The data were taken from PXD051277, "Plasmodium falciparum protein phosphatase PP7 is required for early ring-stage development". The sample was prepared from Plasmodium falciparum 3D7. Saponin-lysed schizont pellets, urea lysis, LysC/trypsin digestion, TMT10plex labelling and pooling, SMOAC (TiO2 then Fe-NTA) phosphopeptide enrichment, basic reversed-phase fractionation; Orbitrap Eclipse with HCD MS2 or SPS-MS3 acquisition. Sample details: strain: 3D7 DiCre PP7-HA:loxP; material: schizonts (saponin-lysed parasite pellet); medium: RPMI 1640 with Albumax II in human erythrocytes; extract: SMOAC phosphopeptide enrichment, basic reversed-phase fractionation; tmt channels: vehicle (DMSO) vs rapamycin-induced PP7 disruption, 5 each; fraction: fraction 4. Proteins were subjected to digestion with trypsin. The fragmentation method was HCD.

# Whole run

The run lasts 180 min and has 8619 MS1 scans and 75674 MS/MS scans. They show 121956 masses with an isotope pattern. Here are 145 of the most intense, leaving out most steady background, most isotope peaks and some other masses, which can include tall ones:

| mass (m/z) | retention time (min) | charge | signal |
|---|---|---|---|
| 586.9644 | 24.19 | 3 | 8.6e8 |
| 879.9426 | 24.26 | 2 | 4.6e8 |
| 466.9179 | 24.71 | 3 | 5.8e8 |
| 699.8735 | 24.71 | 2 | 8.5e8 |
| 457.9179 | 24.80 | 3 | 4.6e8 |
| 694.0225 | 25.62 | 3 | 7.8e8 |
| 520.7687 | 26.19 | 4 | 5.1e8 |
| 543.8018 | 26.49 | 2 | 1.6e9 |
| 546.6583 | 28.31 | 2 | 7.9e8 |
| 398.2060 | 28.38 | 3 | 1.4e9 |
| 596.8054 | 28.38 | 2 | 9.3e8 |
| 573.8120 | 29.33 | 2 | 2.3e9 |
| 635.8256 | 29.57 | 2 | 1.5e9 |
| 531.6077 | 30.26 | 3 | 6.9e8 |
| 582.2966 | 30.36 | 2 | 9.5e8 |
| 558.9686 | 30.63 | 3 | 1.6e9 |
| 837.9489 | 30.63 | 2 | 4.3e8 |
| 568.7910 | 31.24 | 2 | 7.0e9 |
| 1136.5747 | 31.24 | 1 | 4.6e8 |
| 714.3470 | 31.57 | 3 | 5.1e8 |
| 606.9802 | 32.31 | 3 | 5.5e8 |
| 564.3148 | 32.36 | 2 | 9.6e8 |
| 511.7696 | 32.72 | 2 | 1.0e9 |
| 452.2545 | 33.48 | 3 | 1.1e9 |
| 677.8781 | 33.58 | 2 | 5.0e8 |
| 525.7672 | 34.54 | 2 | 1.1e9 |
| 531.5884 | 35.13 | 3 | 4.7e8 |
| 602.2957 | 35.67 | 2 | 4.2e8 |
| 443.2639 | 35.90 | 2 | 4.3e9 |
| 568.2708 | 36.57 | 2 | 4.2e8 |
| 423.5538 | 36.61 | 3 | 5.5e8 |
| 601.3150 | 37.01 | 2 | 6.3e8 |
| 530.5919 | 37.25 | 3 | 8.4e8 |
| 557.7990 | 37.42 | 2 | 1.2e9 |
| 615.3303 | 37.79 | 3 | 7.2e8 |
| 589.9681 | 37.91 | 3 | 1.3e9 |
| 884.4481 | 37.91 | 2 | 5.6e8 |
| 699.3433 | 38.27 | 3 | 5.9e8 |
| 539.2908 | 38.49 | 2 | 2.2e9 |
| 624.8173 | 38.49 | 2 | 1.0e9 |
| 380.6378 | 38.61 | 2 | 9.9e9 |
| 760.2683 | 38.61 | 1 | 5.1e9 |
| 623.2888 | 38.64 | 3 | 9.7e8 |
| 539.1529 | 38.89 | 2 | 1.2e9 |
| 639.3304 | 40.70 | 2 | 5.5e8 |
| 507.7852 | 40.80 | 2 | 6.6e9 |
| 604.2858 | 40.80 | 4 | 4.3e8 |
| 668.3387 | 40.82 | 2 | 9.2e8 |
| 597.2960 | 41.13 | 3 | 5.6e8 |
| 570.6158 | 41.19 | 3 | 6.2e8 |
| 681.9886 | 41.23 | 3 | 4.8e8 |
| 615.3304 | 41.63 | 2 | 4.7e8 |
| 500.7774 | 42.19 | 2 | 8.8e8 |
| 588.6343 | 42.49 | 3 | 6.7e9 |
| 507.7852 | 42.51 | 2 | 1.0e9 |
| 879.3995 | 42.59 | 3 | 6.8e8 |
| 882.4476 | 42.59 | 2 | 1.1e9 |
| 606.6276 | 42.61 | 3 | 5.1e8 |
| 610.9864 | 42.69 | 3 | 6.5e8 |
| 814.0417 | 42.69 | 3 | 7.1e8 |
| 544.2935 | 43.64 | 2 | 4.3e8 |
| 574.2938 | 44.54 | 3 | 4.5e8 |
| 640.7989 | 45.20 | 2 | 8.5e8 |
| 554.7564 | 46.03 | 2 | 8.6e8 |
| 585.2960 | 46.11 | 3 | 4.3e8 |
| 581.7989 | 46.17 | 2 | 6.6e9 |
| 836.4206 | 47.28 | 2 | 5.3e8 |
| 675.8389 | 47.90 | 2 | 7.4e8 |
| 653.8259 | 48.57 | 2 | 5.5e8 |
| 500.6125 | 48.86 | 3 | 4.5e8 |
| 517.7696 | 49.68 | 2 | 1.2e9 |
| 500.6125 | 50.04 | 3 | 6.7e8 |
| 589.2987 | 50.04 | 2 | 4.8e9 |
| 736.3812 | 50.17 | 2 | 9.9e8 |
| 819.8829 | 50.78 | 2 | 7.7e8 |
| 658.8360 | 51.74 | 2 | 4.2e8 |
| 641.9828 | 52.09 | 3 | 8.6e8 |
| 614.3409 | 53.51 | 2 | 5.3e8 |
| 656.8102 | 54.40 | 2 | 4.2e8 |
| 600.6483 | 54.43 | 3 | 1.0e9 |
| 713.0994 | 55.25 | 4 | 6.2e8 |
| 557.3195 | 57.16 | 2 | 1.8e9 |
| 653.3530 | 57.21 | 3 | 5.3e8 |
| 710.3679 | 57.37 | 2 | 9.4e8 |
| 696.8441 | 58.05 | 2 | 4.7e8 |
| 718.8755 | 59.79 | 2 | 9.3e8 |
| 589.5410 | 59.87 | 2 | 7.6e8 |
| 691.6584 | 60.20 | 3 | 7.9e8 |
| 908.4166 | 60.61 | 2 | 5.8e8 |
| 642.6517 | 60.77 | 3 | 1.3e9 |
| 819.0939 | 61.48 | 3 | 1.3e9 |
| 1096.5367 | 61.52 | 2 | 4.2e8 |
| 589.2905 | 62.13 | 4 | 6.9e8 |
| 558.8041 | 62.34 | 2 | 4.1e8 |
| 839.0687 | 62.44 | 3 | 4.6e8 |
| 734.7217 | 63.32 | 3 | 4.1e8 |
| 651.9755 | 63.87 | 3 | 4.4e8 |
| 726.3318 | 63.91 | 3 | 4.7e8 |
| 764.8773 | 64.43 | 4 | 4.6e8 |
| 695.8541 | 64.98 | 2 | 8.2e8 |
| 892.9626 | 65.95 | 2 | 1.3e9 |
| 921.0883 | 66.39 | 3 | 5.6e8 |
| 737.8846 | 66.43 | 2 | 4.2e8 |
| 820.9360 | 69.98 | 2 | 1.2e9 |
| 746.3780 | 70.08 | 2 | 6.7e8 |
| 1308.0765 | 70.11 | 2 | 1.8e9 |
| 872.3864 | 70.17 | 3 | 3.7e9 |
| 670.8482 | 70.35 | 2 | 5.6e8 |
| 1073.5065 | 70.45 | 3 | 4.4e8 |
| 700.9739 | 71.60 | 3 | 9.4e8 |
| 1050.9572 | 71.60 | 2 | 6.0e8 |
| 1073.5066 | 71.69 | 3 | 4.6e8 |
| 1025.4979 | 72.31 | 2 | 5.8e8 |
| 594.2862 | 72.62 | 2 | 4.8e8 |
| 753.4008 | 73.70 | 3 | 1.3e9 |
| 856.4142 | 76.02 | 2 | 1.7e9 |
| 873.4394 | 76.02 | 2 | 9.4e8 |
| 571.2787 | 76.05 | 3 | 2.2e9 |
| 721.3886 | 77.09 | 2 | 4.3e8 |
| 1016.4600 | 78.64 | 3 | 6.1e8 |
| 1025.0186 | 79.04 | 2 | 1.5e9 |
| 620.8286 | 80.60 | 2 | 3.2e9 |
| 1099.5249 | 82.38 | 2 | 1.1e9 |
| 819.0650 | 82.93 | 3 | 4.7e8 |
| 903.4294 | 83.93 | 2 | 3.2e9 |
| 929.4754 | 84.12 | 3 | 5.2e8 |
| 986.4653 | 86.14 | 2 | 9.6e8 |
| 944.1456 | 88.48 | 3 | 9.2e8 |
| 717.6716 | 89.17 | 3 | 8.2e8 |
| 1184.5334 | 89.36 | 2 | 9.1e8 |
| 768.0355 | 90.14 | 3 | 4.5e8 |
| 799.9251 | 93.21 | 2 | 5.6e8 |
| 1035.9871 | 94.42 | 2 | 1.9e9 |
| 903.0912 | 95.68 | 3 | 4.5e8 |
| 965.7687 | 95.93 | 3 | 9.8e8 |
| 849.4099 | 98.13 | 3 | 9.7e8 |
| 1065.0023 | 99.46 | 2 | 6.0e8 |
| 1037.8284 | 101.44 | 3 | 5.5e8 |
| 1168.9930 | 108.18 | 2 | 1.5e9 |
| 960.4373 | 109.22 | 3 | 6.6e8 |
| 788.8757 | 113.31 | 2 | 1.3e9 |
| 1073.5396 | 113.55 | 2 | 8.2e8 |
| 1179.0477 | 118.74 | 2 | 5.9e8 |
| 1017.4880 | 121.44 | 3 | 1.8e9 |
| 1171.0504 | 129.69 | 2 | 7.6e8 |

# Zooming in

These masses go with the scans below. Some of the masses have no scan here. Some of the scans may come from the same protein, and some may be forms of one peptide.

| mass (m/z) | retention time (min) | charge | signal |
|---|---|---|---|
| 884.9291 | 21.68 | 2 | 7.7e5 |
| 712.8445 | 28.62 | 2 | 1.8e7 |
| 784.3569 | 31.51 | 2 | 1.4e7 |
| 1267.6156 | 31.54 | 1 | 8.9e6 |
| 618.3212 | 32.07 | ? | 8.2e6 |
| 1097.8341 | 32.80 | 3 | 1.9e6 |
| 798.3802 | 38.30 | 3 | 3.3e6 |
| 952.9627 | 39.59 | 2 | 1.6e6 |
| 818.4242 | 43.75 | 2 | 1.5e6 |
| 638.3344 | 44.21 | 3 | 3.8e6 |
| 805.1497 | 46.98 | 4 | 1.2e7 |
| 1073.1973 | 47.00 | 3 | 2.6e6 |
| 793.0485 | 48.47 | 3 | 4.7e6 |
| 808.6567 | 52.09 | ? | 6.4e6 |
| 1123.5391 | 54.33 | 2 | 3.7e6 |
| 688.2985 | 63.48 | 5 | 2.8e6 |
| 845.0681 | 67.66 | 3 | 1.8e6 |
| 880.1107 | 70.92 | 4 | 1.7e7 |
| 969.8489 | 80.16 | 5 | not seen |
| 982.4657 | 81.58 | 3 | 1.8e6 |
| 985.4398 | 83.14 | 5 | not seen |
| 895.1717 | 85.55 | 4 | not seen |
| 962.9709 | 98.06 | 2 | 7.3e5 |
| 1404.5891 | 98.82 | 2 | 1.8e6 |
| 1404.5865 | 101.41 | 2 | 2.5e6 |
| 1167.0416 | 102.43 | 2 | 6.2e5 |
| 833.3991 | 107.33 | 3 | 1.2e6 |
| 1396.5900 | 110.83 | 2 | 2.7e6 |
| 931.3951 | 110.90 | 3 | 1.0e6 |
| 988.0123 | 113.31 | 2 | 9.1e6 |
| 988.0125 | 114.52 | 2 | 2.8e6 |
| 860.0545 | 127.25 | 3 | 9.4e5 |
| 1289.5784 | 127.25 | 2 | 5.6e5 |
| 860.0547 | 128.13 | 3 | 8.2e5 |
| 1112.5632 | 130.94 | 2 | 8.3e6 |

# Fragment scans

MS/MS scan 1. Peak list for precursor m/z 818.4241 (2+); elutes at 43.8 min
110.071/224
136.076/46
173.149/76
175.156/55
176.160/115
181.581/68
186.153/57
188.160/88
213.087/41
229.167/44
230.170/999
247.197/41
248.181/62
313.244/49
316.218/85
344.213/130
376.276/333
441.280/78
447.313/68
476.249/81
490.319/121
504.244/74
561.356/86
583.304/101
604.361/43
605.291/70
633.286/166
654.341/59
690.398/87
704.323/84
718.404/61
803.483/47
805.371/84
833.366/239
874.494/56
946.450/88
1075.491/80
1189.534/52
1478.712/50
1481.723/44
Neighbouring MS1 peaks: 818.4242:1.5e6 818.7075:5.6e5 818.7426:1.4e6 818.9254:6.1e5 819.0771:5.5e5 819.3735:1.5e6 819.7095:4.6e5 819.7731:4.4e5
Proposed peptide: [TMT6plex]-NC[Carbamidomethyl]EAEIENAK[TMT6plex]
Match confidence: 99%
Source protein: 26S proteasome regulatory subunit RPN9, putative (PF3D7_1030500, Q8IJA0)
What each peak is:
mz,ion
230.170,whole tag
316.218,a1
344.213,b1
376.276,y1
447.313,y2
476.249,a2
504.244,b2
561.356,y3
605.291,a3
633.286,b3
690.398,y4
704.323,b4
803.483,y5
805.371,a5
833.366,b5
946.450,b6
1075.491,b7
1189.534,b8

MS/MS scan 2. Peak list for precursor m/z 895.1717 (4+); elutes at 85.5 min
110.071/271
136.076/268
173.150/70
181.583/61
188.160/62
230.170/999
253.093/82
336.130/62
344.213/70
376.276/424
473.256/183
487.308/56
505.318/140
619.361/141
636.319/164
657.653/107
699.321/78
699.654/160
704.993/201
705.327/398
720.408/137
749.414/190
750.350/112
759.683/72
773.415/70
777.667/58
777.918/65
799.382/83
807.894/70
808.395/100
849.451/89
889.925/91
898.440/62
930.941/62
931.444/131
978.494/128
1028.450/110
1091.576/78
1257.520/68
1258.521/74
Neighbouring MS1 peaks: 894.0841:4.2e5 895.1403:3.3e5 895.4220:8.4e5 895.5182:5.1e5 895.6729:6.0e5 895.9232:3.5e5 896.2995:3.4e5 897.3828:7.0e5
Proposed peptide: [TMT6plex]-NEYYNDNDK[TMT6plex]YT[Phospho]HDYILEETNEK[TMT6plex]
Match confidence: 75%
Other contenders: [TMT6plex]-NEYYNDNDK[TMT6plex]Y[Phospho]THDYILEETNEK[TMT6plex], 10%; [TMT6plex]-NEYYNDNDK[TMT6plex]YTHDY[Phospho]ILEETNEK[TMT6plex], 10%
Source protein: Ubiquitin specific protease, putative (PF3D7_0904600, Q8I3A3)
What each peak is for the leading candidate:
mz,ion
110.071,imm H
136.076,imm Y
230.170,whole tag
253.093,internal HD
344.213,b1
376.276,y1
473.256,b2
487.308,y2-H2O
505.318,y2
619.361,y3
636.319,b3
720.408,y4
799.382,b4
807.894,b9²⁺
808.395,b9²⁺+i
849.451,y5
930.941,b11-H3PO4²⁺
931.444,b11-H3PO4²⁺+i
978.494,y6
1028.450,b6
1091.576,y7
1257.520,b8
1258.521,b8+i

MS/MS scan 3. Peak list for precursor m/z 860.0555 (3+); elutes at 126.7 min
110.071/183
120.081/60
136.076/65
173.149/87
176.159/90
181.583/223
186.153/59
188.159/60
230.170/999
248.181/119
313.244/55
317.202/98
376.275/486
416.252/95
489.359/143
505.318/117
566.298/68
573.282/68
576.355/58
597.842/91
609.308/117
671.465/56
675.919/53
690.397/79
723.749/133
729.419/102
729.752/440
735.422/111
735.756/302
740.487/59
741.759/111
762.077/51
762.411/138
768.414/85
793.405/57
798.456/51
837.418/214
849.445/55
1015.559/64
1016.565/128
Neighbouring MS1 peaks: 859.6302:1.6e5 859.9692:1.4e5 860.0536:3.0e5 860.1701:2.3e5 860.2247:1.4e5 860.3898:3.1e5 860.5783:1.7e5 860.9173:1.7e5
Proposed peptide: [TMT6plex]-SYELDK[TMT6plex]S[Phospho]S[Phospho]NS[Phospho]S[Phospho]IIK[TMT6plex]
Match confidence: 95%
Source protein: CWF21 domain-containing protein (PF3D7_1450700, Q8IKW9)
What each peak is:
mz,ion
136.076,imm Y
230.170,whole tag
317.202,b1
376.275,y1
489.359,y2
597.842,b6²⁺
609.308,b3
671.465,y4-H3PO4
837.418,b5

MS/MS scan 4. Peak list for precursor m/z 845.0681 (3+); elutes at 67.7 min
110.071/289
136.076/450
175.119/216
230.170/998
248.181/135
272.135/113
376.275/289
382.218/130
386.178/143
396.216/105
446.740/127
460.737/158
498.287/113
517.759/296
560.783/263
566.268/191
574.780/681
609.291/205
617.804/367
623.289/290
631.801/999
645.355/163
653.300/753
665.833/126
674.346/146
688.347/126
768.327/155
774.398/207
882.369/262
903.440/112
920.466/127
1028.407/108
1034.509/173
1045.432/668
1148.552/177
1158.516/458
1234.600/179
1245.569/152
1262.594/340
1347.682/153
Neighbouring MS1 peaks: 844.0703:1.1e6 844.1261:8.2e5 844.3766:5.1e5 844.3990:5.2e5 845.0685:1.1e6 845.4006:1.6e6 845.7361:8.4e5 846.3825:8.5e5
Proposed peptide: [TMT6plex]-REFEENNNIIYNDSYNNR
Match confidence: 99%
Source protein: Ubiquitin specific protease, putative (PF3D7_0904600, Q8I3A3)
What each peak is:
mz,ion
136.076,imm Y
175.119,y1
230.170,whole tag
272.135,y2-NH3
386.178,y3-NH3
396.216,b4²⁺
460.737,b5²⁺
498.287,b2-NH3
517.759,b6²⁺
566.268,y4
574.780,b7²⁺
623.289,b8-NH3²⁺
631.801,b8²⁺
645.355,b3-NH3
653.300,y5
688.347,b9²⁺
768.327,y6
774.398,b4-NH3
882.369,y7
903.440,b5-NH3
920.466,b5
1028.407,y8-NH3
1034.509,b6
1045.432,y8
1148.552,b7
1158.516,y9
1234.600,a8
1245.569,b8-NH3
1262.594,b8

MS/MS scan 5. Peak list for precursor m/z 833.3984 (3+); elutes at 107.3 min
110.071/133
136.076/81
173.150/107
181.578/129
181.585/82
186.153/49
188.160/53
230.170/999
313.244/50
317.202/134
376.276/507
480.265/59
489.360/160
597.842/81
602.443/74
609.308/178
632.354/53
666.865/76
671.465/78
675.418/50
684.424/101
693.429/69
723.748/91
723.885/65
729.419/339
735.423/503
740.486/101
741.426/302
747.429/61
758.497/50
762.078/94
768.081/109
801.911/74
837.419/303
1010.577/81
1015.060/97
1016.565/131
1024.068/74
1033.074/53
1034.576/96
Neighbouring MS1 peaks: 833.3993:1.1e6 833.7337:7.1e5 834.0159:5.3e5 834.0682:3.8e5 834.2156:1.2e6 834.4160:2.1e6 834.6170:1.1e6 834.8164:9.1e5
Compared with scan 3, this peptide measures about 79.97 Da lighter. The peaks in common include that scan's b1, b3, b5, b6²⁺, y1 and y2.
Proposed peptide: [TMT6plex]-SYELDK[TMT6plex]S[Phospho]S[Phospho]NSS[Phospho]IIK[TMT6plex]
Match confidence: 80%
Other contenders: [TMT6plex]-SYELDK[TMT6plex]S[Phospho]S[Phospho]NS[Phospho]SIIK[TMT6plex], 10%; [TMT6plex]-SYELDK[TMT6plex]S[Phospho]SNS[Phospho]S[Phospho]IIK[TMT6plex], 5%
Source protein: CWF21 domain-containing protein (PF3D7_1450700, Q8IKW9)
What each peak is for the leading candidate:
mz,ion
136.076,imm Y
230.170,whole tag
317.202,b1
376.276,y1
480.265,b2
489.360,y2
597.842,b6²⁺
602.443,y3
609.308,b3
632.354,b7-H3PO4²⁺
671.465,y4-H3PO4
758.497,y5-H3PO4
837.419,b5

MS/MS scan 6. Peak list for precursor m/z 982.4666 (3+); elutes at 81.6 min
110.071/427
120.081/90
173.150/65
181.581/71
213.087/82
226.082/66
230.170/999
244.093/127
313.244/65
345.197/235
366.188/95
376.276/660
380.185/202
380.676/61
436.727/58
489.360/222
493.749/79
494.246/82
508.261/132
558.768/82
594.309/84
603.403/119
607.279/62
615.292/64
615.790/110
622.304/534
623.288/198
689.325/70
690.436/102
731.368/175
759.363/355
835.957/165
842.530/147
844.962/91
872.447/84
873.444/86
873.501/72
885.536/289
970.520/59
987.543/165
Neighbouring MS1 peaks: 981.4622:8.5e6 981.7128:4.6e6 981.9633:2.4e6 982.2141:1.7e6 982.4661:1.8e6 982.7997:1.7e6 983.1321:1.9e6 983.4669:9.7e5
Proposed peptide: [TMT6plex]-DYNHINENFQENINS[Phospho]NSNLK[TMT6plex]
Match confidence: 90%
Other contenders: [TMT6plex]-DYNHINENFQENINSNS[Phospho]NLK[TMT6plex], 5%
Source protein: Ubiquitin specific protease, putative (PF3D7_0904600, Q8I3A3)
What each peak is for the leading candidate:
mz,ion
110.071,imm H
120.081,imm F
226.082,internal NE-H2O
230.170,whole tag
244.093,internal NE
345.197,b1
376.276,y1
380.185,b4²⁺
436.727,b5²⁺
489.360,y2
493.749,b6²⁺
494.246,b6²⁺+i
508.261,b2
594.309,a3
603.403,y3
615.292,b8²⁺
622.304,b3
690.436,y4
731.368,a4
759.363,b4
872.447,b5
873.444,b5+i
873.501,y6-H3PO4
987.543,y7-H3PO4

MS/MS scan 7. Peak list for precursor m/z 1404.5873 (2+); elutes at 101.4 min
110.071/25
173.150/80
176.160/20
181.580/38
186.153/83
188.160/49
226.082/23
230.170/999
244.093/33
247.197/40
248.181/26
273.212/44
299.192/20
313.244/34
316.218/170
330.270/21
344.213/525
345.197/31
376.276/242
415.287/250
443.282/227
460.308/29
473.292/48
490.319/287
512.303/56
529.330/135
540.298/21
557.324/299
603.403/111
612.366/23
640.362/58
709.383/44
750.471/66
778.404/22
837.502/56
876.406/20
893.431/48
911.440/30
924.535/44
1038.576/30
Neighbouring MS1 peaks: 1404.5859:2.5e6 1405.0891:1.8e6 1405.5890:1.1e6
Proposed peptide: [TMT6plex]-NVNMS[Phospho]S[Phospho]DENENM[Oxidation]NSSFINK[TMT6plex]
Match confidence: 60%
Other contenders: [TMT6plex]-NVNM[Oxidation]S[Phospho]S[Phospho]DENENMNSSFINK[TMT6plex], 35%
Source protein: Ubiquitin specific protease, putative (PF3D7_0904600, Q8I3A3)
What each peak is for the leading candidate:
mz,ion
226.082,internal EN-H2O
230.170,whole tag
244.093,internal EN
316.218,a1
344.213,b1
376.276,y1
415.287,a2
443.282,b2
473.292,y2-NH3
490.319,y2
529.330,a3
540.298,b3-NH3
557.324,b3
603.403,y3
750.471,y4
837.502,y5
924.535,y6
1038.576,y7

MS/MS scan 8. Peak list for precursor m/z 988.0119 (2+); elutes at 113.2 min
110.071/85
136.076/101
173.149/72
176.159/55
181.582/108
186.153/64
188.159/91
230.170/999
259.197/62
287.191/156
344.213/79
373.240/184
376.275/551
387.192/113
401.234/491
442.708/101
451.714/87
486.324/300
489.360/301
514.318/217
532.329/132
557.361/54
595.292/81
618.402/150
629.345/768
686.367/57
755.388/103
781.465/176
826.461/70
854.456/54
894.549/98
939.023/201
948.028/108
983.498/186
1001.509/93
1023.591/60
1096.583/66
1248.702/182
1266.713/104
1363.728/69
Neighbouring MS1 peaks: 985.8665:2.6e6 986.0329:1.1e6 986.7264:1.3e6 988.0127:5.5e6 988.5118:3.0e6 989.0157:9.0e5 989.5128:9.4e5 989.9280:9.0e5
Proposed peptide: [TMT6plex]-GNLN[Deamidated]GS[Phospho]VEIYELK[TMT6plex]
Match confidence: 90%
Source protein: Ubiquitin specific protease, putative (PF3D7_0904600, Q8I3A3)
What each peak is:
mz,ion
136.076,imm Y
230.170,whole tag
259.197,a1
287.191,b1
373.240,a2
376.275,y1
401.234,b2
486.324,a3
489.360,y2
514.318,b3
618.402,y3
629.345,b4
686.367,b5
755.388,b6-H3PO4
781.465,y4
854.456,b7-H3PO4
894.549,y5
939.023,parent-H3PO4²⁺
983.498,b8-H3PO4
1023.591,y6
1096.583,b9-H3PO4
1248.702,y9-H3PO4
1363.728,y10-H3PO4

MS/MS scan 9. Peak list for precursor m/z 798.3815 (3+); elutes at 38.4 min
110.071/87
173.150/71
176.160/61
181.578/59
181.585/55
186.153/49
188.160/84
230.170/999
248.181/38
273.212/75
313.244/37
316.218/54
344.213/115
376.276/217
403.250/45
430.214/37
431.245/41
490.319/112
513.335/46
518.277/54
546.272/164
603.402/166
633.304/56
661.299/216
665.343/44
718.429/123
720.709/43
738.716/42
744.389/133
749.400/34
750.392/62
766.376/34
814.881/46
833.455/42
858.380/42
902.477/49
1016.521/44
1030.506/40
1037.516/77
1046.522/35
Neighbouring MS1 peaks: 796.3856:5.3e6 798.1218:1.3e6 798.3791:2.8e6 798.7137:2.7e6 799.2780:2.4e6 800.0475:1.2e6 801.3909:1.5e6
Proposed peptide: [TMT6plex]-NSDDM[Oxidation]NK[TMT6plex]NS[Phospho]DDLNK[TMT6plex]
Match confidence: 99%
Source protein: Uncharacterized protein (PF3D7_1462100, Q8IKL3)
What each peak is:
mz,ion
230.170,whole tag
316.218,a1
344.213,b1
376.276,y1
403.250,a2
431.245,b2
490.319,y2
518.277,a3
546.272,b3
603.402,y3
633.304,a4
661.299,b4
718.429,y4
833.455,y5
858.380,b6-CH4SO
902.477,y6-H3PO4
1016.521,y7-H3PO4

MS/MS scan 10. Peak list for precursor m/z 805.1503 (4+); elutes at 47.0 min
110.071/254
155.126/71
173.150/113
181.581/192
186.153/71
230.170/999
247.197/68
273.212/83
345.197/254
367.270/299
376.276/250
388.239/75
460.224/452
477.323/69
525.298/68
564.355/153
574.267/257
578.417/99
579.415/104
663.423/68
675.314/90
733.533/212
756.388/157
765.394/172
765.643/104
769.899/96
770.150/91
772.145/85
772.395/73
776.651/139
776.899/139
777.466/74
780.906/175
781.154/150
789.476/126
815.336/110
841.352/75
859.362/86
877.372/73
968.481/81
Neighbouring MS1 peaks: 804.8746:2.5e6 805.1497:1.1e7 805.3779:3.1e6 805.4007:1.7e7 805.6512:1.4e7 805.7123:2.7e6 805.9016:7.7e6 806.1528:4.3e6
Proposed peptide: [TMT6plex]-DDNTS[Phospho]DNNNNNINK[TMT6plex]EEDK[TMT6plex]K[TMT6plex]
Match confidence: 95%
Source protein: Ubiquitin specific protease, putative (PF3D7_0904600, Q8I3A3)
What each peak is:
mz,ion
230.170,whole tag
345.197,b1
367.270,y2²⁺
376.276,y1
460.224,b2
574.267,b3
675.314,b4
733.533,y2
789.476,y7²⁺
859.362,b6-H3PO4

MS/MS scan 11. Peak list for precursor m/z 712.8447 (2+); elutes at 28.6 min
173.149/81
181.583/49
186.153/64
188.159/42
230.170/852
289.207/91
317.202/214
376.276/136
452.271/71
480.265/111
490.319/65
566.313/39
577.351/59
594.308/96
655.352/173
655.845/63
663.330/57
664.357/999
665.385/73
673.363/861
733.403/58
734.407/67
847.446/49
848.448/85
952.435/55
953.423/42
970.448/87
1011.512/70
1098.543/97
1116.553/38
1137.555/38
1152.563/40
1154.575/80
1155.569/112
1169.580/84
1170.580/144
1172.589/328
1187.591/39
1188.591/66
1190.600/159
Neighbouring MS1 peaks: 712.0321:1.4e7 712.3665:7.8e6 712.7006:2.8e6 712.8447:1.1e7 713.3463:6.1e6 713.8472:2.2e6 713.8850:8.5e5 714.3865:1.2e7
Proposed peptide: [TMT6plex]-SYNS[Phospho]SSNK[TMT6plex]
Match confidence: 60%
Other contenders: [TMT6plex]-SYNSS[Phospho]SNK[TMT6plex], 35%
Source protein: Ubiquitin specific protease, putative (PF3D7_0904600, Q8I3A3)
What each peak is for the leading candidate:
mz,ion
230.170,whole tag
289.207,a1
317.202,b1
376.276,y1
452.271,a2
480.265,b2
490.319,y2
566.313,a3
577.351,y3
594.308,b3
663.330,b4-H3PO4
733.403,y5-H3PO4
847.446,y6-H3PO4

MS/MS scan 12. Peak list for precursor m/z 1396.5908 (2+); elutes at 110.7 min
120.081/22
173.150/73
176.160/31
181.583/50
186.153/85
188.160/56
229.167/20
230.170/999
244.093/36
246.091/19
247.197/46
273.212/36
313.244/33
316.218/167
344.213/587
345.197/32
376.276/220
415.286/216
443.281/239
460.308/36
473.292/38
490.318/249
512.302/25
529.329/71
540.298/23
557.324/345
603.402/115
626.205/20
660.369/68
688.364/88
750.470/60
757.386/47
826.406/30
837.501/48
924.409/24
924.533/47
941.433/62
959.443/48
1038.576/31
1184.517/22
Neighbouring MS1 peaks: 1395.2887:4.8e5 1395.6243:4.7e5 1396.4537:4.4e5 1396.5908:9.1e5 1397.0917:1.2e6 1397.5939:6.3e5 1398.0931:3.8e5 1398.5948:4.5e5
Proposed peptide: [TMT6plex]-NVNMS[Phospho]S[Phospho]DENENMNSSFINK[TMT6plex]
Match confidence: 85%
Other contenders: [TMT6plex]-NVNMS[Phospho]SDENENMNS[Phospho]SFINK[TMT6plex], 10%
Source protein: Ubiquitin specific protease, putative (PF3D7_0904600, Q8I3A3)
What each peak is for the leading candidate:
mz,ion
120.081,imm F
230.170,whole tag
244.093,internal EN
246.091,internal NM
316.218,a1
344.213,b1
376.276,y1
415.286,a2
443.281,b2
473.292,y2-NH3
490.318,y2
529.329,a3
540.298,b3-NH3
557.324,b3
603.402,y3
660.369,a4
688.364,b4
750.470,y4
757.386,b5-H3PO4
837.501,y5
924.533,y6
1038.576,y7

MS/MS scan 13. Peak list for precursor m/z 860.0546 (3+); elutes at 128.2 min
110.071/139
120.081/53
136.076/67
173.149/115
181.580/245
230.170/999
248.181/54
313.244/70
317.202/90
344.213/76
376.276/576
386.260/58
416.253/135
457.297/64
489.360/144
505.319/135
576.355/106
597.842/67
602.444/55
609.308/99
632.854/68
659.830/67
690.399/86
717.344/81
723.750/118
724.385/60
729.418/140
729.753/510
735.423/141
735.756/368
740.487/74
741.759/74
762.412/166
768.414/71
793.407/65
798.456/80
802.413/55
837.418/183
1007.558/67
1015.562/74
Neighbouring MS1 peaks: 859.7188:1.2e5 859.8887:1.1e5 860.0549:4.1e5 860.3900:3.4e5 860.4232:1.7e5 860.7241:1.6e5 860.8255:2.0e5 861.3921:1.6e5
The same precursor as scan 3. Recurring here: scan 3's b1, b3, b5, b6²⁺, y1 and y2.
Proposed peptide: [TMT6plex]-SYELDK[TMT6plex]S[Phospho]S[Phospho]NS[Phospho]S[Phospho]IIK[TMT6plex]
Match confidence: 95%
Source protein: CWF21 domain-containing protein (PF3D7_1450700, Q8IKW9)
What each peak is:
mz,ion
136.076,imm Y
230.170,whole tag
317.202,b1
376.276,y1
489.360,y2
597.842,b6²⁺
602.444,y3
609.308,b3
837.418,b5

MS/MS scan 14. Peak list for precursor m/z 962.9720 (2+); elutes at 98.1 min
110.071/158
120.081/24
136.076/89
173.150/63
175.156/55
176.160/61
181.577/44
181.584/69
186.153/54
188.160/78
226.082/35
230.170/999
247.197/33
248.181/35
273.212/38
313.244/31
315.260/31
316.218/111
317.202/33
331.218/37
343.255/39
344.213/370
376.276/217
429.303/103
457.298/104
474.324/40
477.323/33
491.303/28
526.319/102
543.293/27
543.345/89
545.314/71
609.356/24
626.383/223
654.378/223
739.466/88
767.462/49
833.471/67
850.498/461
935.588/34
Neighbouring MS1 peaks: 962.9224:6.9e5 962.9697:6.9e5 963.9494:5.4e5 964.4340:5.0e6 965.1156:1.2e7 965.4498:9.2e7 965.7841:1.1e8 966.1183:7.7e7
Proposed peptide: [TMT6plex]-TVDMES[Phospho]TEVFTK[TMT6plex]
Match confidence: 60%
Other contenders: [TMT6plex]-TVDMEST[Phospho]EVFTK[TMT6plex], 25%
Source protein: Alpha-S2-casein (CSN1S2, P02663, Bos taurus), a common contaminant
What each peak is for the leading candidate:
mz,ion
120.081,imm F
230.170,whole tag
331.218,b1
376.276,y1
477.323,y2
545.314,b3

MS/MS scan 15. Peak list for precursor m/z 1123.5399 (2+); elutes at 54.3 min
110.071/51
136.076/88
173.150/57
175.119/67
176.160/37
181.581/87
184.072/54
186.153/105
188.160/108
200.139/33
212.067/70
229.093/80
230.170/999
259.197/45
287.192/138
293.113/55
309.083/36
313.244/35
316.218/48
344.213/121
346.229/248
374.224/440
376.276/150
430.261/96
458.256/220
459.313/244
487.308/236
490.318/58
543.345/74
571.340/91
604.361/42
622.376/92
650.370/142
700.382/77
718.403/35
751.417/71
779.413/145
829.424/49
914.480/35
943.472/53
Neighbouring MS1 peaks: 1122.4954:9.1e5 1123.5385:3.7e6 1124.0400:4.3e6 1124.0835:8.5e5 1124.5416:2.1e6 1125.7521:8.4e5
Proposed peptide: [TMT6plex]-GSIYEYENDNNNNNK[TMT6plex]
Match confidence: 99%
Source protein: Ubiquitin specific protease, putative (PF3D7_0904600, Q8I3A3)
What each peak is:
mz,ion
136.076,imm Y
229.093,internal NN
230.170,whole tag
259.197,a1
287.192,b1
293.113,internal YE
346.229,a2
374.224,b2
376.276,y1
459.313,a3
487.308,b3
490.318,y2
604.361,y3
622.376,a4
650.370,b4
718.403,y4
751.417,a5
779.413,b5

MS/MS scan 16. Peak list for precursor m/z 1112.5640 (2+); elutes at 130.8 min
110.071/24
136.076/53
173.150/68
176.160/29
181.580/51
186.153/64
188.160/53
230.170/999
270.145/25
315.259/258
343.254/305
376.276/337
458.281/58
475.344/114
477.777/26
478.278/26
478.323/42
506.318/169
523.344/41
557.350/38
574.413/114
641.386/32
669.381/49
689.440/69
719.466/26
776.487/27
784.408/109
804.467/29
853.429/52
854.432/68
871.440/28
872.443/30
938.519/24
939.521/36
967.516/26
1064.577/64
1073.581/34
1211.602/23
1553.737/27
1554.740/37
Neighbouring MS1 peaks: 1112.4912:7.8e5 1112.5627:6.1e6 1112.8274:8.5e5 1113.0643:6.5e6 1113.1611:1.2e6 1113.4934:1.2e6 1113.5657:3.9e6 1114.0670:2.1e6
Proposed peptide: [TMT6plex]-IYYDS[Phospho]IENLDDVVK[TMT6plex]
Match confidence: 99%
Source protein: Ubiquitin specific protease, putative (PF3D7_0904600, Q8I3A3)
What each peak is:
mz,ion
136.076,imm Y
230.170,whole tag
315.259,a1
343.254,b1
376.276,y1
475.344,y2
478.323,a2
506.318,b2
574.413,y3
641.386,a3
669.381,b3
689.440,y4
784.408,b4
804.467,y5
853.429,b5-H3PO4

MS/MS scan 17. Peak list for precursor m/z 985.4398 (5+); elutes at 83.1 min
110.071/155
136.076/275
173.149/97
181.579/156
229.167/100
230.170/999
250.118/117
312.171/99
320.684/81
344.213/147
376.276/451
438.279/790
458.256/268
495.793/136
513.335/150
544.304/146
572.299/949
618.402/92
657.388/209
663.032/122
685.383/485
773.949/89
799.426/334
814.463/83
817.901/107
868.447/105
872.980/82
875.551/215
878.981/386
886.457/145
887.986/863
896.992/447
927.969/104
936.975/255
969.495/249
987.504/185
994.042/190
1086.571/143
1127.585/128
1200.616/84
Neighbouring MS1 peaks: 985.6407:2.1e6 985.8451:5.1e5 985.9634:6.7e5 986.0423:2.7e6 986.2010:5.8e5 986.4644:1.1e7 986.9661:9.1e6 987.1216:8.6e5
Proposed peptide: [TMT6plex]-NNNINSTVNYDNT[Phospho]NTEENIT[Phospho]S[Phospho]DHC[Carbamidomethyl]NIK[TMT6plex]DDTRLEK[TMT6plex]
Match confidence: 10%
Other contenders: [TMT6plex]-NNNINSTVNYDNT[Phospho]NT[Phospho]EENITS[Phospho]DHC[Carbamidomethyl]NIK[TMT6plex]DDTRLEK[TMT6plex], 10%; [TMT6plex]-NNNINSTVNYDNTNT[Phospho]EENIT[Phospho]S[Phospho]DHC[Carbamidomethyl]NIK[TMT6plex]DDTRLEK[TMT6plex], 10%; [TMT6plex]-NNNINSTVNYDNT[Phospho]NT[Phospho]EENIT[Phospho]SDHC[Carbamidomethyl]NIK[TMT6plex]DDTRLEK[TMT6plex], 10%
Source protein: Ubiquitin specific protease, putative (PF3D7_0904600, Q8I3A3), if the peptide is right
What each peak is for the leading candidate:
mz,ion
110.071,imm H
136.076,imm Y
230.170,whole tag
344.213,b1
376.276,y1
438.279,y5²⁺
458.256,b2
495.793,y6²⁺
544.304,a3
572.299,b3
618.402,y3
657.388,a4
663.032,y12³⁺
685.383,b4
799.426,b5
868.447,b6-H2O
875.551,y5
886.457,b6
969.495,b7-H2O
987.504,b7
994.042,y12²⁺
1086.571,b8
1200.616,b9

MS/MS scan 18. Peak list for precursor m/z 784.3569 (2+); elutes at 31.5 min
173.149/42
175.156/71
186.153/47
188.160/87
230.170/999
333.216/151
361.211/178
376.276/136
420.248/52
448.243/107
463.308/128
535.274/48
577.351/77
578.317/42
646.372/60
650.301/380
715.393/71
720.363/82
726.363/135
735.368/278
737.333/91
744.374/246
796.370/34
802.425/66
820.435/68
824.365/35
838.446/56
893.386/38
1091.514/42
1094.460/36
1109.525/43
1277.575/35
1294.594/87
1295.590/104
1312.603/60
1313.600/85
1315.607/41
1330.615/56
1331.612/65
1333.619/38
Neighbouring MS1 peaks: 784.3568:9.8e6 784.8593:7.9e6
Proposed peptide: [TMT6plex]-MSSDSSS[Phospho]NSK[TMT6plex]
Match confidence: 98%
Source protein: CWF21 domain-containing protein (PF3D7_1450700, Q8IKW9)
What each peak is:
mz,ion
230.170,whole tag
333.216,a1
361.211,b1
376.276,y1
420.248,a2
448.243,b2
463.308,y2
535.274,b3
577.351,y3
646.372,y4-H3PO4
650.301,b4
735.368,parent-H3PO4²⁺
737.333,b5
796.370,a6
820.435,y6-H3PO4
824.365,b6
893.386,b7-H3PO4
1094.460,b9-H3PO4
1109.525,y9-H3PO4

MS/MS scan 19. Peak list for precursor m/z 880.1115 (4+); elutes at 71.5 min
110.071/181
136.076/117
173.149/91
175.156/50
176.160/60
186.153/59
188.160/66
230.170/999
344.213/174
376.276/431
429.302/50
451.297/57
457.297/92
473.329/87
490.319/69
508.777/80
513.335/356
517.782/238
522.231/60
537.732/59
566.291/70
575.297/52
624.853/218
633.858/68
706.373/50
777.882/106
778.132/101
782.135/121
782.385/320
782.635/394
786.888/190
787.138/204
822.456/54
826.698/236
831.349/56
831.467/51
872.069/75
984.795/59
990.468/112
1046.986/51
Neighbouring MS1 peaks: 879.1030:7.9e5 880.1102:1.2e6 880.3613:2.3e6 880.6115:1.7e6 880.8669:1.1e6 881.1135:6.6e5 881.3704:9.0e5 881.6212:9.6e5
Proposed peptide: [TMT6plex]-NISK[TMT6plex]YS[Phospho]DES[Phospho]NYS[Phospho]S[Phospho]DDSRYDHK[TMT6plex]
Match confidence: 10%
Other contenders: [TMT6plex]-NISK[TMT6plex]YS[Phospho]DESNY[Phospho]S[Phospho]S[Phospho]DDSRYDHK[TMT6plex], 10%; [TMT6plex]-NISK[TMT6plex]YS[Phospho]DES[Phospho]NY[Phospho]SS[Phospho]DDSRYDHK[TMT6plex], 5%; [TMT6plex]-NISK[TMT6plex]YS[Phospho]DES[Phospho]NY[Phospho]S[Phospho]SDDSRYDHK[TMT6plex], 5%
Source protein: CWF21 domain-containing protein (PF3D7_1450700, Q8IKW9), if the peptide is right
What each peak is for the leading candidate:
mz,ion
110.071,imm H
136.076,imm Y
230.170,whole tag
344.213,b1
376.276,y1
429.302,a2
451.297,b4²⁺
457.297,b2
508.777,y6-H2O²⁺
513.335,y2
517.782,y6²⁺
522.231,internal DSRY
566.291,y7-H2O²⁺
575.297,y7²⁺
624.853,b7-H3PO4²⁺

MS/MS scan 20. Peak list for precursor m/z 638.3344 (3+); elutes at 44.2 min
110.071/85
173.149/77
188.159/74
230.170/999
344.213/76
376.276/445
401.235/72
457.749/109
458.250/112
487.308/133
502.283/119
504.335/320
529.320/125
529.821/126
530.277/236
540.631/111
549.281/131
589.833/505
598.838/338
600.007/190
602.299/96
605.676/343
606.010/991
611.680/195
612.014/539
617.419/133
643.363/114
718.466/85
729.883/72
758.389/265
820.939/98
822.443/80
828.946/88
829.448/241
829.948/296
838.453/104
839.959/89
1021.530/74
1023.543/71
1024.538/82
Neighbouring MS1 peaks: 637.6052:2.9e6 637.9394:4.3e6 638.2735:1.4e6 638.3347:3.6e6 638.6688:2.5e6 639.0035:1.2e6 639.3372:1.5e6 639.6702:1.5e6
Proposed peptide: [TMT6plex]-GNELDRNS[Phospho]TIQK[TMT6plex]
Match confidence: 98%
Source protein: Uncharacterized protein (PF3D7_1462100, Q8IKL3)
What each peak is:
mz,ion
230.170,whole tag
376.276,y1
401.235,b2
457.749,b6²⁺
458.250,b6²⁺+i
487.308,y2-NH3
502.283,a3
504.335,y2
529.320,y7-H3PO4²⁺
529.821,y7-H3PO4²⁺+i
530.277,b3
549.281,b8-H3PO4²⁺
605.676,parent-H3PO4³⁺
617.419,y3
643.363,b4
718.466,y4
758.389,b5

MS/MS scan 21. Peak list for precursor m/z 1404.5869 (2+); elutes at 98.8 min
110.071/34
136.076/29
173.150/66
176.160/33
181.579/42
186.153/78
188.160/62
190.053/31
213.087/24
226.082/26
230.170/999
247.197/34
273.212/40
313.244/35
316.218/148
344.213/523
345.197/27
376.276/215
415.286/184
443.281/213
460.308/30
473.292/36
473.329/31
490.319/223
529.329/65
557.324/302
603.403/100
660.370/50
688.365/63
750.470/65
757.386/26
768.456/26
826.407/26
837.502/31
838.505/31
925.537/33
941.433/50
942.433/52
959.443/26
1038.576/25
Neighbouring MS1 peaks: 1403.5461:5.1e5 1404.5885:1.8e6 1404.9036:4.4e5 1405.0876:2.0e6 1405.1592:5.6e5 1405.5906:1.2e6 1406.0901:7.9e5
Proposed peptide: [TMT6plex]-NVNMS[Phospho]SDENENM[Oxidation]NS[Phospho]SFINK[TMT6plex]
Match confidence: 45%
Other contenders: [TMT6plex]-NVNMSS[Phospho]DENENM[Oxidation]NS[Phospho]SFINK[TMT6plex], 35%; [TMT6plex]-NVNMS[Phospho]S[Phospho]DENENM[Oxidation]NSSFINK[TMT6plex], 15%
Source protein: Ubiquitin specific protease, putative (PF3D7_0904600, Q8I3A3)
What each peak is for the leading candidate:
mz,ion
230.170,whole tag
316.218,a1
344.213,b1
376.276,y1
415.286,a2
443.281,b2
473.292,y2-NH3
490.319,y2
529.329,a3
557.324,b3
603.403,y3
660.370,a4
688.365,b4
750.470,y4
757.386,b5-H3PO4
837.502,y5
838.505,y5+i
959.443,b7-H3PO4

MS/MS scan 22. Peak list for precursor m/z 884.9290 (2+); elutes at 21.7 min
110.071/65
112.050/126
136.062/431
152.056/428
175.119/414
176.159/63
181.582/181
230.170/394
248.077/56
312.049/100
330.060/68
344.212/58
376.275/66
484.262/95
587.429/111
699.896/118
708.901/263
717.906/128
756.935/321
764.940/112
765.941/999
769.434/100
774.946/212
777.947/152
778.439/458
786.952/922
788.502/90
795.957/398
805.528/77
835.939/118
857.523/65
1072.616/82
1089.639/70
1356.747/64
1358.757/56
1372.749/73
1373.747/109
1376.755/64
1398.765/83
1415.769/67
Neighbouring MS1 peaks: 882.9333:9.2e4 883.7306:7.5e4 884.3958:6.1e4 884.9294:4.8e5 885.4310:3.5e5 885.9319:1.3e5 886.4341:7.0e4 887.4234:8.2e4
Proposed peptide: [TMT6plex]-K[TMT6plex]SNS[Phospho]TNS[Phospho]TRR
Match confidence: 20%
Other contenders: [TMT6plex]-K[TMT6plex]SNS[Phospho]TNST[Phospho]RR, 15%; [TMT6plex]-K[TMT6plex]SNST[Phospho]NS[Phospho]TRR, 5%; [TMT6plex]-K[TMT6plex]SNSTNS[Phospho]T[Phospho]RR, 5%
Source protein: Ubiquitin specific protease, putative (PF3D7_0904600, Q8I3A3), if the peptide is right
What each peak is for the leading candidate:
mz,ion
175.119,y1
230.170,whole tag
587.429,b1
788.502,b3
835.939,parent-H3PO4²⁺
857.523,b4-H3PO4
1072.616,b6-H3PO4

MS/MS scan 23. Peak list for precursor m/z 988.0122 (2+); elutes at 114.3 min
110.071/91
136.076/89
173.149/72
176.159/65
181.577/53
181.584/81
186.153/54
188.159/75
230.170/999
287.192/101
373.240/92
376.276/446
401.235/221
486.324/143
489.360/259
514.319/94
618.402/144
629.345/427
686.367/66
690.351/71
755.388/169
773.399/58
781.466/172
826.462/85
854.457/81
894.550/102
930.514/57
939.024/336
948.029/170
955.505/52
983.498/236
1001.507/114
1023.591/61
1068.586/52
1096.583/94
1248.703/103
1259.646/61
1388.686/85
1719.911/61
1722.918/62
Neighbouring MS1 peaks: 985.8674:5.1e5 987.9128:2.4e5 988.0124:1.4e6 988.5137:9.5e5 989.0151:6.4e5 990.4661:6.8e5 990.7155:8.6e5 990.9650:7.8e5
The same precursor as scan 8. Recurring here: that scan's b4, b5, y1, y2, y3, y4, y5 and y6.
Proposed peptide: [TMT6plex]-GNLN[Deamidated]GS[Phospho]VEIYELK[TMT6plex]
Match confidence: 90%
Source protein: Ubiquitin specific protease, putative (PF3D7_0904600, Q8I3A3)
What each peak is:
mz,ion
136.076,imm Y
230.170,whole tag
287.192,b1
373.240,a2
376.276,y1
401.235,b2
486.324,a3
489.360,y2
514.319,b3
618.402,y3
629.345,b4
686.367,b5
755.388,b6-H3PO4
781.466,y4
854.457,b7-H3PO4
894.550,y5
939.024,parent-H3PO4²⁺
983.498,b8-H3PO4
1023.591,y6
1096.583,b9-H3PO4
1248.703,y9-H3PO4
1259.646,b10-H3PO4
1388.686,b11-H3PO4

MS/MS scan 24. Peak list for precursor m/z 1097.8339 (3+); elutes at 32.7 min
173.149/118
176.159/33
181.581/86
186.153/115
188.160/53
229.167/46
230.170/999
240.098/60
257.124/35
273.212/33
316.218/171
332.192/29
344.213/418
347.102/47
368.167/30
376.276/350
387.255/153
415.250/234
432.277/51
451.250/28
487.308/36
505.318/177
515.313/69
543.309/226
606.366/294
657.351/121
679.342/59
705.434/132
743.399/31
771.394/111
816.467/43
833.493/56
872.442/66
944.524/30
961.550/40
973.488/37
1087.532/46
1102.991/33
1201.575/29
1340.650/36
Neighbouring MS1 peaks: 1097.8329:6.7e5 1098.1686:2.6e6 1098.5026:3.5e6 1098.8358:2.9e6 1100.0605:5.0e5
Proposed peptide: [TMT6plex]-NAQNNTTNNRVC[Carbamidomethyl]SS[Phospho]NC[Carbamidomethyl]GEQQVTEK[TMT6plex]
Match confidence: 50%
Other contenders: [TMT6plex]-NAQNNTTNNRVC[Carbamidomethyl]S[Phospho]SNC[Carbamidomethyl]GEQQVTEK[TMT6plex], 45%
Source protein: Ubiquitin specific protease, putative (PF3D7_0904600, Q8I3A3)
What each peak is for the leading candidate:
mz,ion
230.170,whole tag
257.124,internal QQ
316.218,a1
344.213,b1
347.102,internal C[Carbamidomethyl]GE
376.276,y1
387.255,a2
415.250,b2
487.308,y2-H2O
505.318,y2
515.313,a3
543.309,b3
606.366,y3
657.351,b4
679.342,b10²⁺
705.434,y4
743.399,a5
771.394,b5
816.467,y5-NH3
833.493,y5
872.442,b6
944.524,y6-NH3
961.550,y6
973.488,b7
1087.532,b8
1102.991,y16²⁺
1201.575,b9
1340.650,b10-NH3

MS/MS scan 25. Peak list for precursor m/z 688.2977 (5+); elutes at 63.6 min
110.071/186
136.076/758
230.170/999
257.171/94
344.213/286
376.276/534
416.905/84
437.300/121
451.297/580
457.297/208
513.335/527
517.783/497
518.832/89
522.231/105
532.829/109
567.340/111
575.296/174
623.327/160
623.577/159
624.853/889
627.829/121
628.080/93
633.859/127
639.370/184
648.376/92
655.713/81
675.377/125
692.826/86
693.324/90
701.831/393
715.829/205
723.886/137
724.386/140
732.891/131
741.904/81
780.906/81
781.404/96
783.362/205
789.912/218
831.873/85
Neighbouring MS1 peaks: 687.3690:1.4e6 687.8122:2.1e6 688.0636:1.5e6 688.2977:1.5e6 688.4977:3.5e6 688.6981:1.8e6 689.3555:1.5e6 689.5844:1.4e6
Proposed peptide: [TMT6plex]-NISK[TMT6plex]YS[Phospho]DESNYS[Phospho]S[Phospho]DDSRYDHK[TMT6plex]
Match confidence: 30%
Other contenders: [TMT6plex]-NISK[TMT6plex]YS[Phospho]DESNY[Phospho]SS[Phospho]DDSRYDHK[TMT6plex], 15%; [TMT6plex]-NISK[TMT6plex]YS[Phospho]DESNY[Phospho]S[Phospho]SDDSRYDHK[TMT6plex], 15%; [TMT6plex]-NISK[TMT6plex]YSDES[Phospho]NYS[Phospho]S[Phospho]DDSRYDHK[TMT6plex], 15%
Source protein: CWF21 domain-containing protein (PF3D7_1450700, Q8IKW9), if the peptide is right
What each peak is for the leading candidate:
mz,ion
110.071,imm H
136.076,imm Y
230.170,whole tag
257.171,y2²⁺
344.213,b1
376.276,y1
451.297,b4²⁺
457.297,b2
513.335,y2
517.783,y6²⁺
522.231,internal DSRY
532.829,b5²⁺
567.340,b6-H3PO4²⁺
575.296,y7²⁺
624.853,b7-H3PO4²⁺
732.891,b9-H3PO4²⁺
789.912,b10-H3PO4²⁺

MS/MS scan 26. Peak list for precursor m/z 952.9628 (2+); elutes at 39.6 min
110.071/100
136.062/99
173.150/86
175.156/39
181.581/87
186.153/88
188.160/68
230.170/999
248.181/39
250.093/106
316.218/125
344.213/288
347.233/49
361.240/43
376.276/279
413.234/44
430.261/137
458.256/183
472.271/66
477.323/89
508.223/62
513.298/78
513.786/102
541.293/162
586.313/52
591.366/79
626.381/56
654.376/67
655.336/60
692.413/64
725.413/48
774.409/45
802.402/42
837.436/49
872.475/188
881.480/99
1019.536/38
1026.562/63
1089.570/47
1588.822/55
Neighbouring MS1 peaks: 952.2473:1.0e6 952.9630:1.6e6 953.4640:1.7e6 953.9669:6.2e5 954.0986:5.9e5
Proposed peptide: [TMT6plex]-NNM[Oxidation]LAS[Phospho]QETNTK[TMT6plex]
Match confidence: 95%
Source protein: Ubiquitin specific protease, putative (PF3D7_0904600, Q8I3A3)
What each peak is:
mz,ion
230.170,whole tag
316.218,a1
344.213,b1
376.276,y1
430.261,a2
458.256,b2
477.323,y2
541.293,b3-CH4SO
591.366,y3
654.376,b4-CH4SO
692.413,y4
725.413,b5-CH4SO
1089.570,y8-H3PO4

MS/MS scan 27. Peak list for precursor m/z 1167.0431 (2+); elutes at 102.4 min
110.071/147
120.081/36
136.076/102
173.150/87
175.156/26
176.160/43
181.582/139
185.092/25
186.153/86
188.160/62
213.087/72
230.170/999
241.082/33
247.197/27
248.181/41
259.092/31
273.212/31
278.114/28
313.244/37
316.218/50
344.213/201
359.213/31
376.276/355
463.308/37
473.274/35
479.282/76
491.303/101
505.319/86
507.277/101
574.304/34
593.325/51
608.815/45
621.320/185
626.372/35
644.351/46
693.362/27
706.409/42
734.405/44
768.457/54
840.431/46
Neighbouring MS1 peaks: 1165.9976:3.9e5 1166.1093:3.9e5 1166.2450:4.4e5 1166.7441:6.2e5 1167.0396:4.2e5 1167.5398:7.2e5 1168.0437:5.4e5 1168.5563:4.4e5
Proposed peptide: [TMT6plex]-NYNIS[Phospho]ESNYVFSDDK[TMT6plex]
Match confidence: 45%
Other contenders: [TMT6plex]-NYNISES[Phospho]NYVFSDDK[TMT6plex], 35%; [TMT6plex]-NYNISESNY[Phospho]VFSDDK[TMT6plex], 15%
Source protein: Ubiquitin specific protease, putative (PF3D7_0904600, Q8I3A3)
What each peak is for the leading candidate:
mz,ion
120.081,imm F
136.076,imm Y
230.170,whole tag
316.218,a1
344.213,b1
376.276,y1
479.282,a2
491.303,y2
507.277,b2
593.325,a3
621.320,b3
693.362,y4
706.409,a4
734.405,b4
840.431,y5

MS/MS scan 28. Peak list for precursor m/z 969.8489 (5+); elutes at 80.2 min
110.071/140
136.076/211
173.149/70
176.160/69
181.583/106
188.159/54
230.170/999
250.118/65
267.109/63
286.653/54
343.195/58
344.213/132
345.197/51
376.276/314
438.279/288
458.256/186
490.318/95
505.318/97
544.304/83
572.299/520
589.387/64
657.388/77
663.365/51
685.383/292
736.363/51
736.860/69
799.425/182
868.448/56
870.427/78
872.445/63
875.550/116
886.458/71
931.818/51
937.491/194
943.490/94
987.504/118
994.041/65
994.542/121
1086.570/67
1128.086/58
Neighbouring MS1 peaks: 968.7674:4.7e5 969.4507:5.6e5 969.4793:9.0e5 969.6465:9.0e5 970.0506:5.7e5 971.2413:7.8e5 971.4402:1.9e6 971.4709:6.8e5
Proposed peptide: [TMT6plex]-NNNINSTVNY[Phospho]DNTNTEENITS[Phospho]DHC[Carbamidomethyl]NIK[TMT6plex]DDTRLEK[TMT6plex] as its M+2 isotope
Match confidence: 10%
Other contenders: [TMT6plex]-NNNINSTVNYDNT[Phospho]NTEENITS[Phospho]DHC[Carbamidomethyl]NIK[TMT6plex]DDTRLEK[TMT6plex] as its M+2 isotope, 10%; [TMT6plex]-NNNINSTVNYDNTNT[Phospho]EENITS[Phospho]DHC[Carbamidomethyl]NIK[TMT6plex]DDTRLEK[TMT6plex] as its M+2 isotope, 10%; [TMT6plex]-NNNINSTVNYDNTNTEENIT[Phospho]S[Phospho]DHC[Carbamidomethyl]NIK[TMT6plex]DDTRLEK[TMT6plex] as its M+2 isotope, 10%
Source protein: Ubiquitin specific protease, putative (PF3D7_0904600, Q8I3A3), if the peptide is right
What each peak is for the leading candidate:
mz,ion
110.071,imm H
136.076,imm Y
230.170,whole tag
344.213,b1
376.276,y1
438.279,y5²⁺
458.256,b2
505.318,y2
544.304,a3
572.299,b3
657.388,a4
685.383,b4
799.425,b5
868.448,b6-H2O
875.550,y5
886.458,b6
987.504,b7
994.041,y12²⁺
994.542,y12²⁺+i
1086.570,b8

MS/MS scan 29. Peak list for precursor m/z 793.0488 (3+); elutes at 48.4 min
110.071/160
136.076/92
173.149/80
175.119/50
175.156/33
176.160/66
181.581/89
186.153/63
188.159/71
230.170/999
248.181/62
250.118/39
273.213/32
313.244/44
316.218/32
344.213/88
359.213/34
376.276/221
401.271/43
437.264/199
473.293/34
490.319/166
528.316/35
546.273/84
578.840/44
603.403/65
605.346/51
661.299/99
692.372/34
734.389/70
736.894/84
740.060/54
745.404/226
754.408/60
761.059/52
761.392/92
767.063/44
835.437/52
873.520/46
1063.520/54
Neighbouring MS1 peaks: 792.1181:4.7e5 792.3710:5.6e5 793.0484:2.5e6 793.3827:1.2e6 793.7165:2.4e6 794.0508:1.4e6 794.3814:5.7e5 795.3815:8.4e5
Against scan 9, this peptide measures about 16.00 Da lighter. The peaks in common include scan 9's b1, b3, b4, y1, y2 and y3.
Proposed peptide: [TMT6plex]-NSDDMNK[TMT6plex]NS[Phospho]DDLNK[TMT6plex]
Match confidence: 90%
Source protein: Uncharacterized protein (PF3D7_1462100, Q8IKL3)
What each peak is:
mz,ion
230.170,whole tag
316.218,a1
344.213,b1
376.276,y1
473.293,y2-NH3
490.319,y2
546.273,b3
603.403,y3
661.299,b4

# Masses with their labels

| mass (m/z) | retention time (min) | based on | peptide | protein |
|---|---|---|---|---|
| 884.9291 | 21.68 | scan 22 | [TMT6plex]-K[TMT6plex]SNS[Phospho]TNS[Phospho]TRR (only a guess) | Ubiquitin specific protease, putative (Q8I3A3), if the peptide is right |
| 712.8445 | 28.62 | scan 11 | [TMT6plex]-SYNS[Phospho]SSNK[TMT6plex] (site uncertain) | Ubiquitin specific protease, putative (Q8I3A3) |
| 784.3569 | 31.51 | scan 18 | [TMT6plex]-MSSDSSS[Phospho]NSK[TMT6plex] | CWF21 domain-containing protein (Q8IKW9) |
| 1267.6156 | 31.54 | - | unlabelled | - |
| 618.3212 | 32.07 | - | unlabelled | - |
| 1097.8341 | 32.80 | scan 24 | [TMT6plex]-NAQNNTTNNRVC[Carbamidomethyl]SS[Phospho]NC[Carbamidomethyl]GEQQVTEK[TMT6plex] (site uncertain) | Ubiquitin specific protease, putative (Q8I3A3) |
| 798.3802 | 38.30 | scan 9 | [TMT6plex]-NSDDM[Oxidation]NK[TMT6plex]NS[Phospho]DDLNK[TMT6plex] | Uncharacterized protein (Q8IKL3) |
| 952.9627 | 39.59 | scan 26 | [TMT6plex]-NNM[Oxidation]LAS[Phospho]QETNTK[TMT6plex] | Ubiquitin specific protease, putative (Q8I3A3) |
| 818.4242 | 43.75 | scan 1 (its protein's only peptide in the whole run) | [TMT6plex]-NC[Carbamidomethyl]EAEIENAK[TMT6plex] | 26S proteasome regulatory subunit RPN9, putative (Q8IJA0) (rests on one peptide) |
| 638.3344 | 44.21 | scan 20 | [TMT6plex]-GNELDRNS[Phospho]TIQK[TMT6plex] | Uncharacterized protein (Q8IKL3) |
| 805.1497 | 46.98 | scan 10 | [TMT6plex]-DDNTS[Phospho]DNNNNNINK[TMT6plex]EEDK[TMT6plex]K[TMT6plex] | Ubiquitin specific protease, putative (Q8I3A3) |
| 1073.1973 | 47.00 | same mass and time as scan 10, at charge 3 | [TMT6plex]-DDNTS[Phospho]DNNNNNINK[TMT6plex]EEDK[TMT6plex]K[TMT6plex] | Ubiquitin specific protease, putative (Q8I3A3) |
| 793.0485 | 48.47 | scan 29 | [TMT6plex]-NSDDMNK[TMT6plex]NS[Phospho]DDLNK[TMT6plex] | Uncharacterized protein (Q8IKL3) |
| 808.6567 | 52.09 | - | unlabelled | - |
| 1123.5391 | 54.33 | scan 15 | [TMT6plex]-GSIYEYENDNNNNNK[TMT6plex] | Ubiquitin specific protease, putative (Q8I3A3) |
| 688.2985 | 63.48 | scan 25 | [TMT6plex]-NISK[TMT6plex]YS[Phospho]DESNYS[Phospho]S[Phospho]DDSRYDHK[TMT6plex] (only a guess) | CWF21 domain-containing protein (Q8IKW9), if the peptide is right |
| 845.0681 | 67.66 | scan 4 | [TMT6plex]-REFEENNNIIYNDSYNNR | Ubiquitin specific protease, putative (Q8I3A3) |
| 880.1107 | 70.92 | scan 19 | [TMT6plex]-NISK[TMT6plex]YS[Phospho]DES[Phospho]NYS[Phospho]S[Phospho]DDSRYDHK[TMT6plex] (only a guess) | CWF21 domain-containing protein (Q8IKW9), if the peptide is right |
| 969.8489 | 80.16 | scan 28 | [TMT6plex]-NNNINSTVNY[Phospho]DNTNTEENITS[Phospho]DHC[Carbamidomethyl]NIK[TMT6plex]DDTRLEK[TMT6plex] as its M+2 isotope (only a guess) | Ubiquitin specific protease, putative (Q8I3A3), if the peptide is right |
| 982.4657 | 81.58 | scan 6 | [TMT6plex]-DYNHINENFQENINS[Phospho]NSNLK[TMT6plex] (site uncertain) | Ubiquitin specific protease, putative (Q8I3A3) |
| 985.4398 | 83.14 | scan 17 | [TMT6plex]-NNNINSTVNYDNT[Phospho]NTEENIT[Phospho]S[Phospho]DHC[Carbamidomethyl]NIK[TMT6plex]DDTRLEK[TMT6plex] (only a guess) | Ubiquitin specific protease, putative (Q8I3A3), if the peptide is right |
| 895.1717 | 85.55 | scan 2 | [TMT6plex]-NEYYNDNDK[TMT6plex]YT[Phospho]HDYILEETNEK[TMT6plex] (site uncertain) | Ubiquitin specific protease, putative (Q8I3A3) |
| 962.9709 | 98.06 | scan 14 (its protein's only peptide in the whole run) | [TMT6plex]-TVDMES[Phospho]TEVFTK[TMT6plex] (site uncertain) | CSN1S2 of Bos taurus, a contaminant (rests on one peptide) |
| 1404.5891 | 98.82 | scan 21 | [TMT6plex]-NVNMS[Phospho]SDENENM[Oxidation]NS[Phospho]SFINK[TMT6plex] (site uncertain) | Ubiquitin specific protease, putative (Q8I3A3) |
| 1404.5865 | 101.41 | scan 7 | [TMT6plex]-NVNMS[Phospho]S[Phospho]DENENM[Oxidation]NSSFINK[TMT6plex] (site uncertain) | Ubiquitin specific protease, putative (Q8I3A3) |
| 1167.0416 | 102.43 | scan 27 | [TMT6plex]-NYNIS[Phospho]ESNYVFSDDK[TMT6plex] (site uncertain) | Ubiquitin specific protease, putative (Q8I3A3) |
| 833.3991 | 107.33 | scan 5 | [TMT6plex]-SYELDK[TMT6plex]S[Phospho]S[Phospho]NSS[Phospho]IIK[TMT6plex] (site uncertain) | CWF21 domain-containing protein (Q8IKW9) |
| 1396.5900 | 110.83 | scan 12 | [TMT6plex]-NVNMS[Phospho]S[Phospho]DENENMNSSFINK[TMT6plex] (site uncertain) | Ubiquitin specific protease, putative (Q8I3A3) |
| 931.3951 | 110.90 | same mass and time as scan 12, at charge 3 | [TMT6plex]-NVNMS[Phospho]S[Phospho]DENENMNSSFINK[TMT6plex] (site uncertain) | Ubiquitin specific protease, putative (Q8I3A3) |
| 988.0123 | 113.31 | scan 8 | [TMT6plex]-GNLN[Deamidated]GS[Phospho]VEIYELK[TMT6plex] | Ubiquitin specific protease, putative (Q8I3A3) |
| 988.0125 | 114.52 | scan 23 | [TMT6plex]-GNLN[Deamidated]GS[Phospho]VEIYELK[TMT6plex] | Ubiquitin specific protease, putative (Q8I3A3) |
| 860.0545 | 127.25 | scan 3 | [TMT6plex]-SYELDK[TMT6plex]S[Phospho]S[Phospho]NS[Phospho]S[Phospho]IIK[TMT6plex] | CWF21 domain-containing protein (Q8IKW9) |
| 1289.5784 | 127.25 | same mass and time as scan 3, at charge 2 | [TMT6plex]-SYELDK[TMT6plex]S[Phospho]S[Phospho]NS[Phospho]S[Phospho]IIK[TMT6plex] | CWF21 domain-containing protein (Q8IKW9) |
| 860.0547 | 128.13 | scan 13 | [TMT6plex]-SYELDK[TMT6plex]S[Phospho]S[Phospho]NS[Phospho]S[Phospho]IIK[TMT6plex] | CWF21 domain-containing protein (Q8IKW9) |
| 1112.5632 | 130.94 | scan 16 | [TMT6plex]-IYYDS[Phospho]IENLDDVVK[TMT6plex] | Ubiquitin specific protease, putative (Q8I3A3) |

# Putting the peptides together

- Scans 2, 4, 6, 7, 8, 10, 11, 12, 15, 16, 21, 23, 24, 26 and 27: 12 peptides of Ubiquitin specific protease, putative (PF3D7_0904600, Q8I3A3). These scans cover residues 121-132, 203-222, 478-492, 599-620, 918-936, 957-987, 1030-1037, 1089-1103, 1119-1132, 1139-1162 and 1453-1471 of its 1770 residues. Scans 17, 22 and 28 may belong here too.
- Scans 3, 5, 13 and 18: 2 peptides of CWF21 domain-containing protein (PF3D7_1450700, Q8IKW9). These scans cover residues 280-289 and 482-495 of its 620 residues. Scans 19 and 25 may belong here too.
- Scans 9, 20 and 29: 2 peptides of Uncharacterized protein (PF3D7_1462100, Q8IKL3). These scans cover residues 355-366 and 860-873 of its 1334 residues.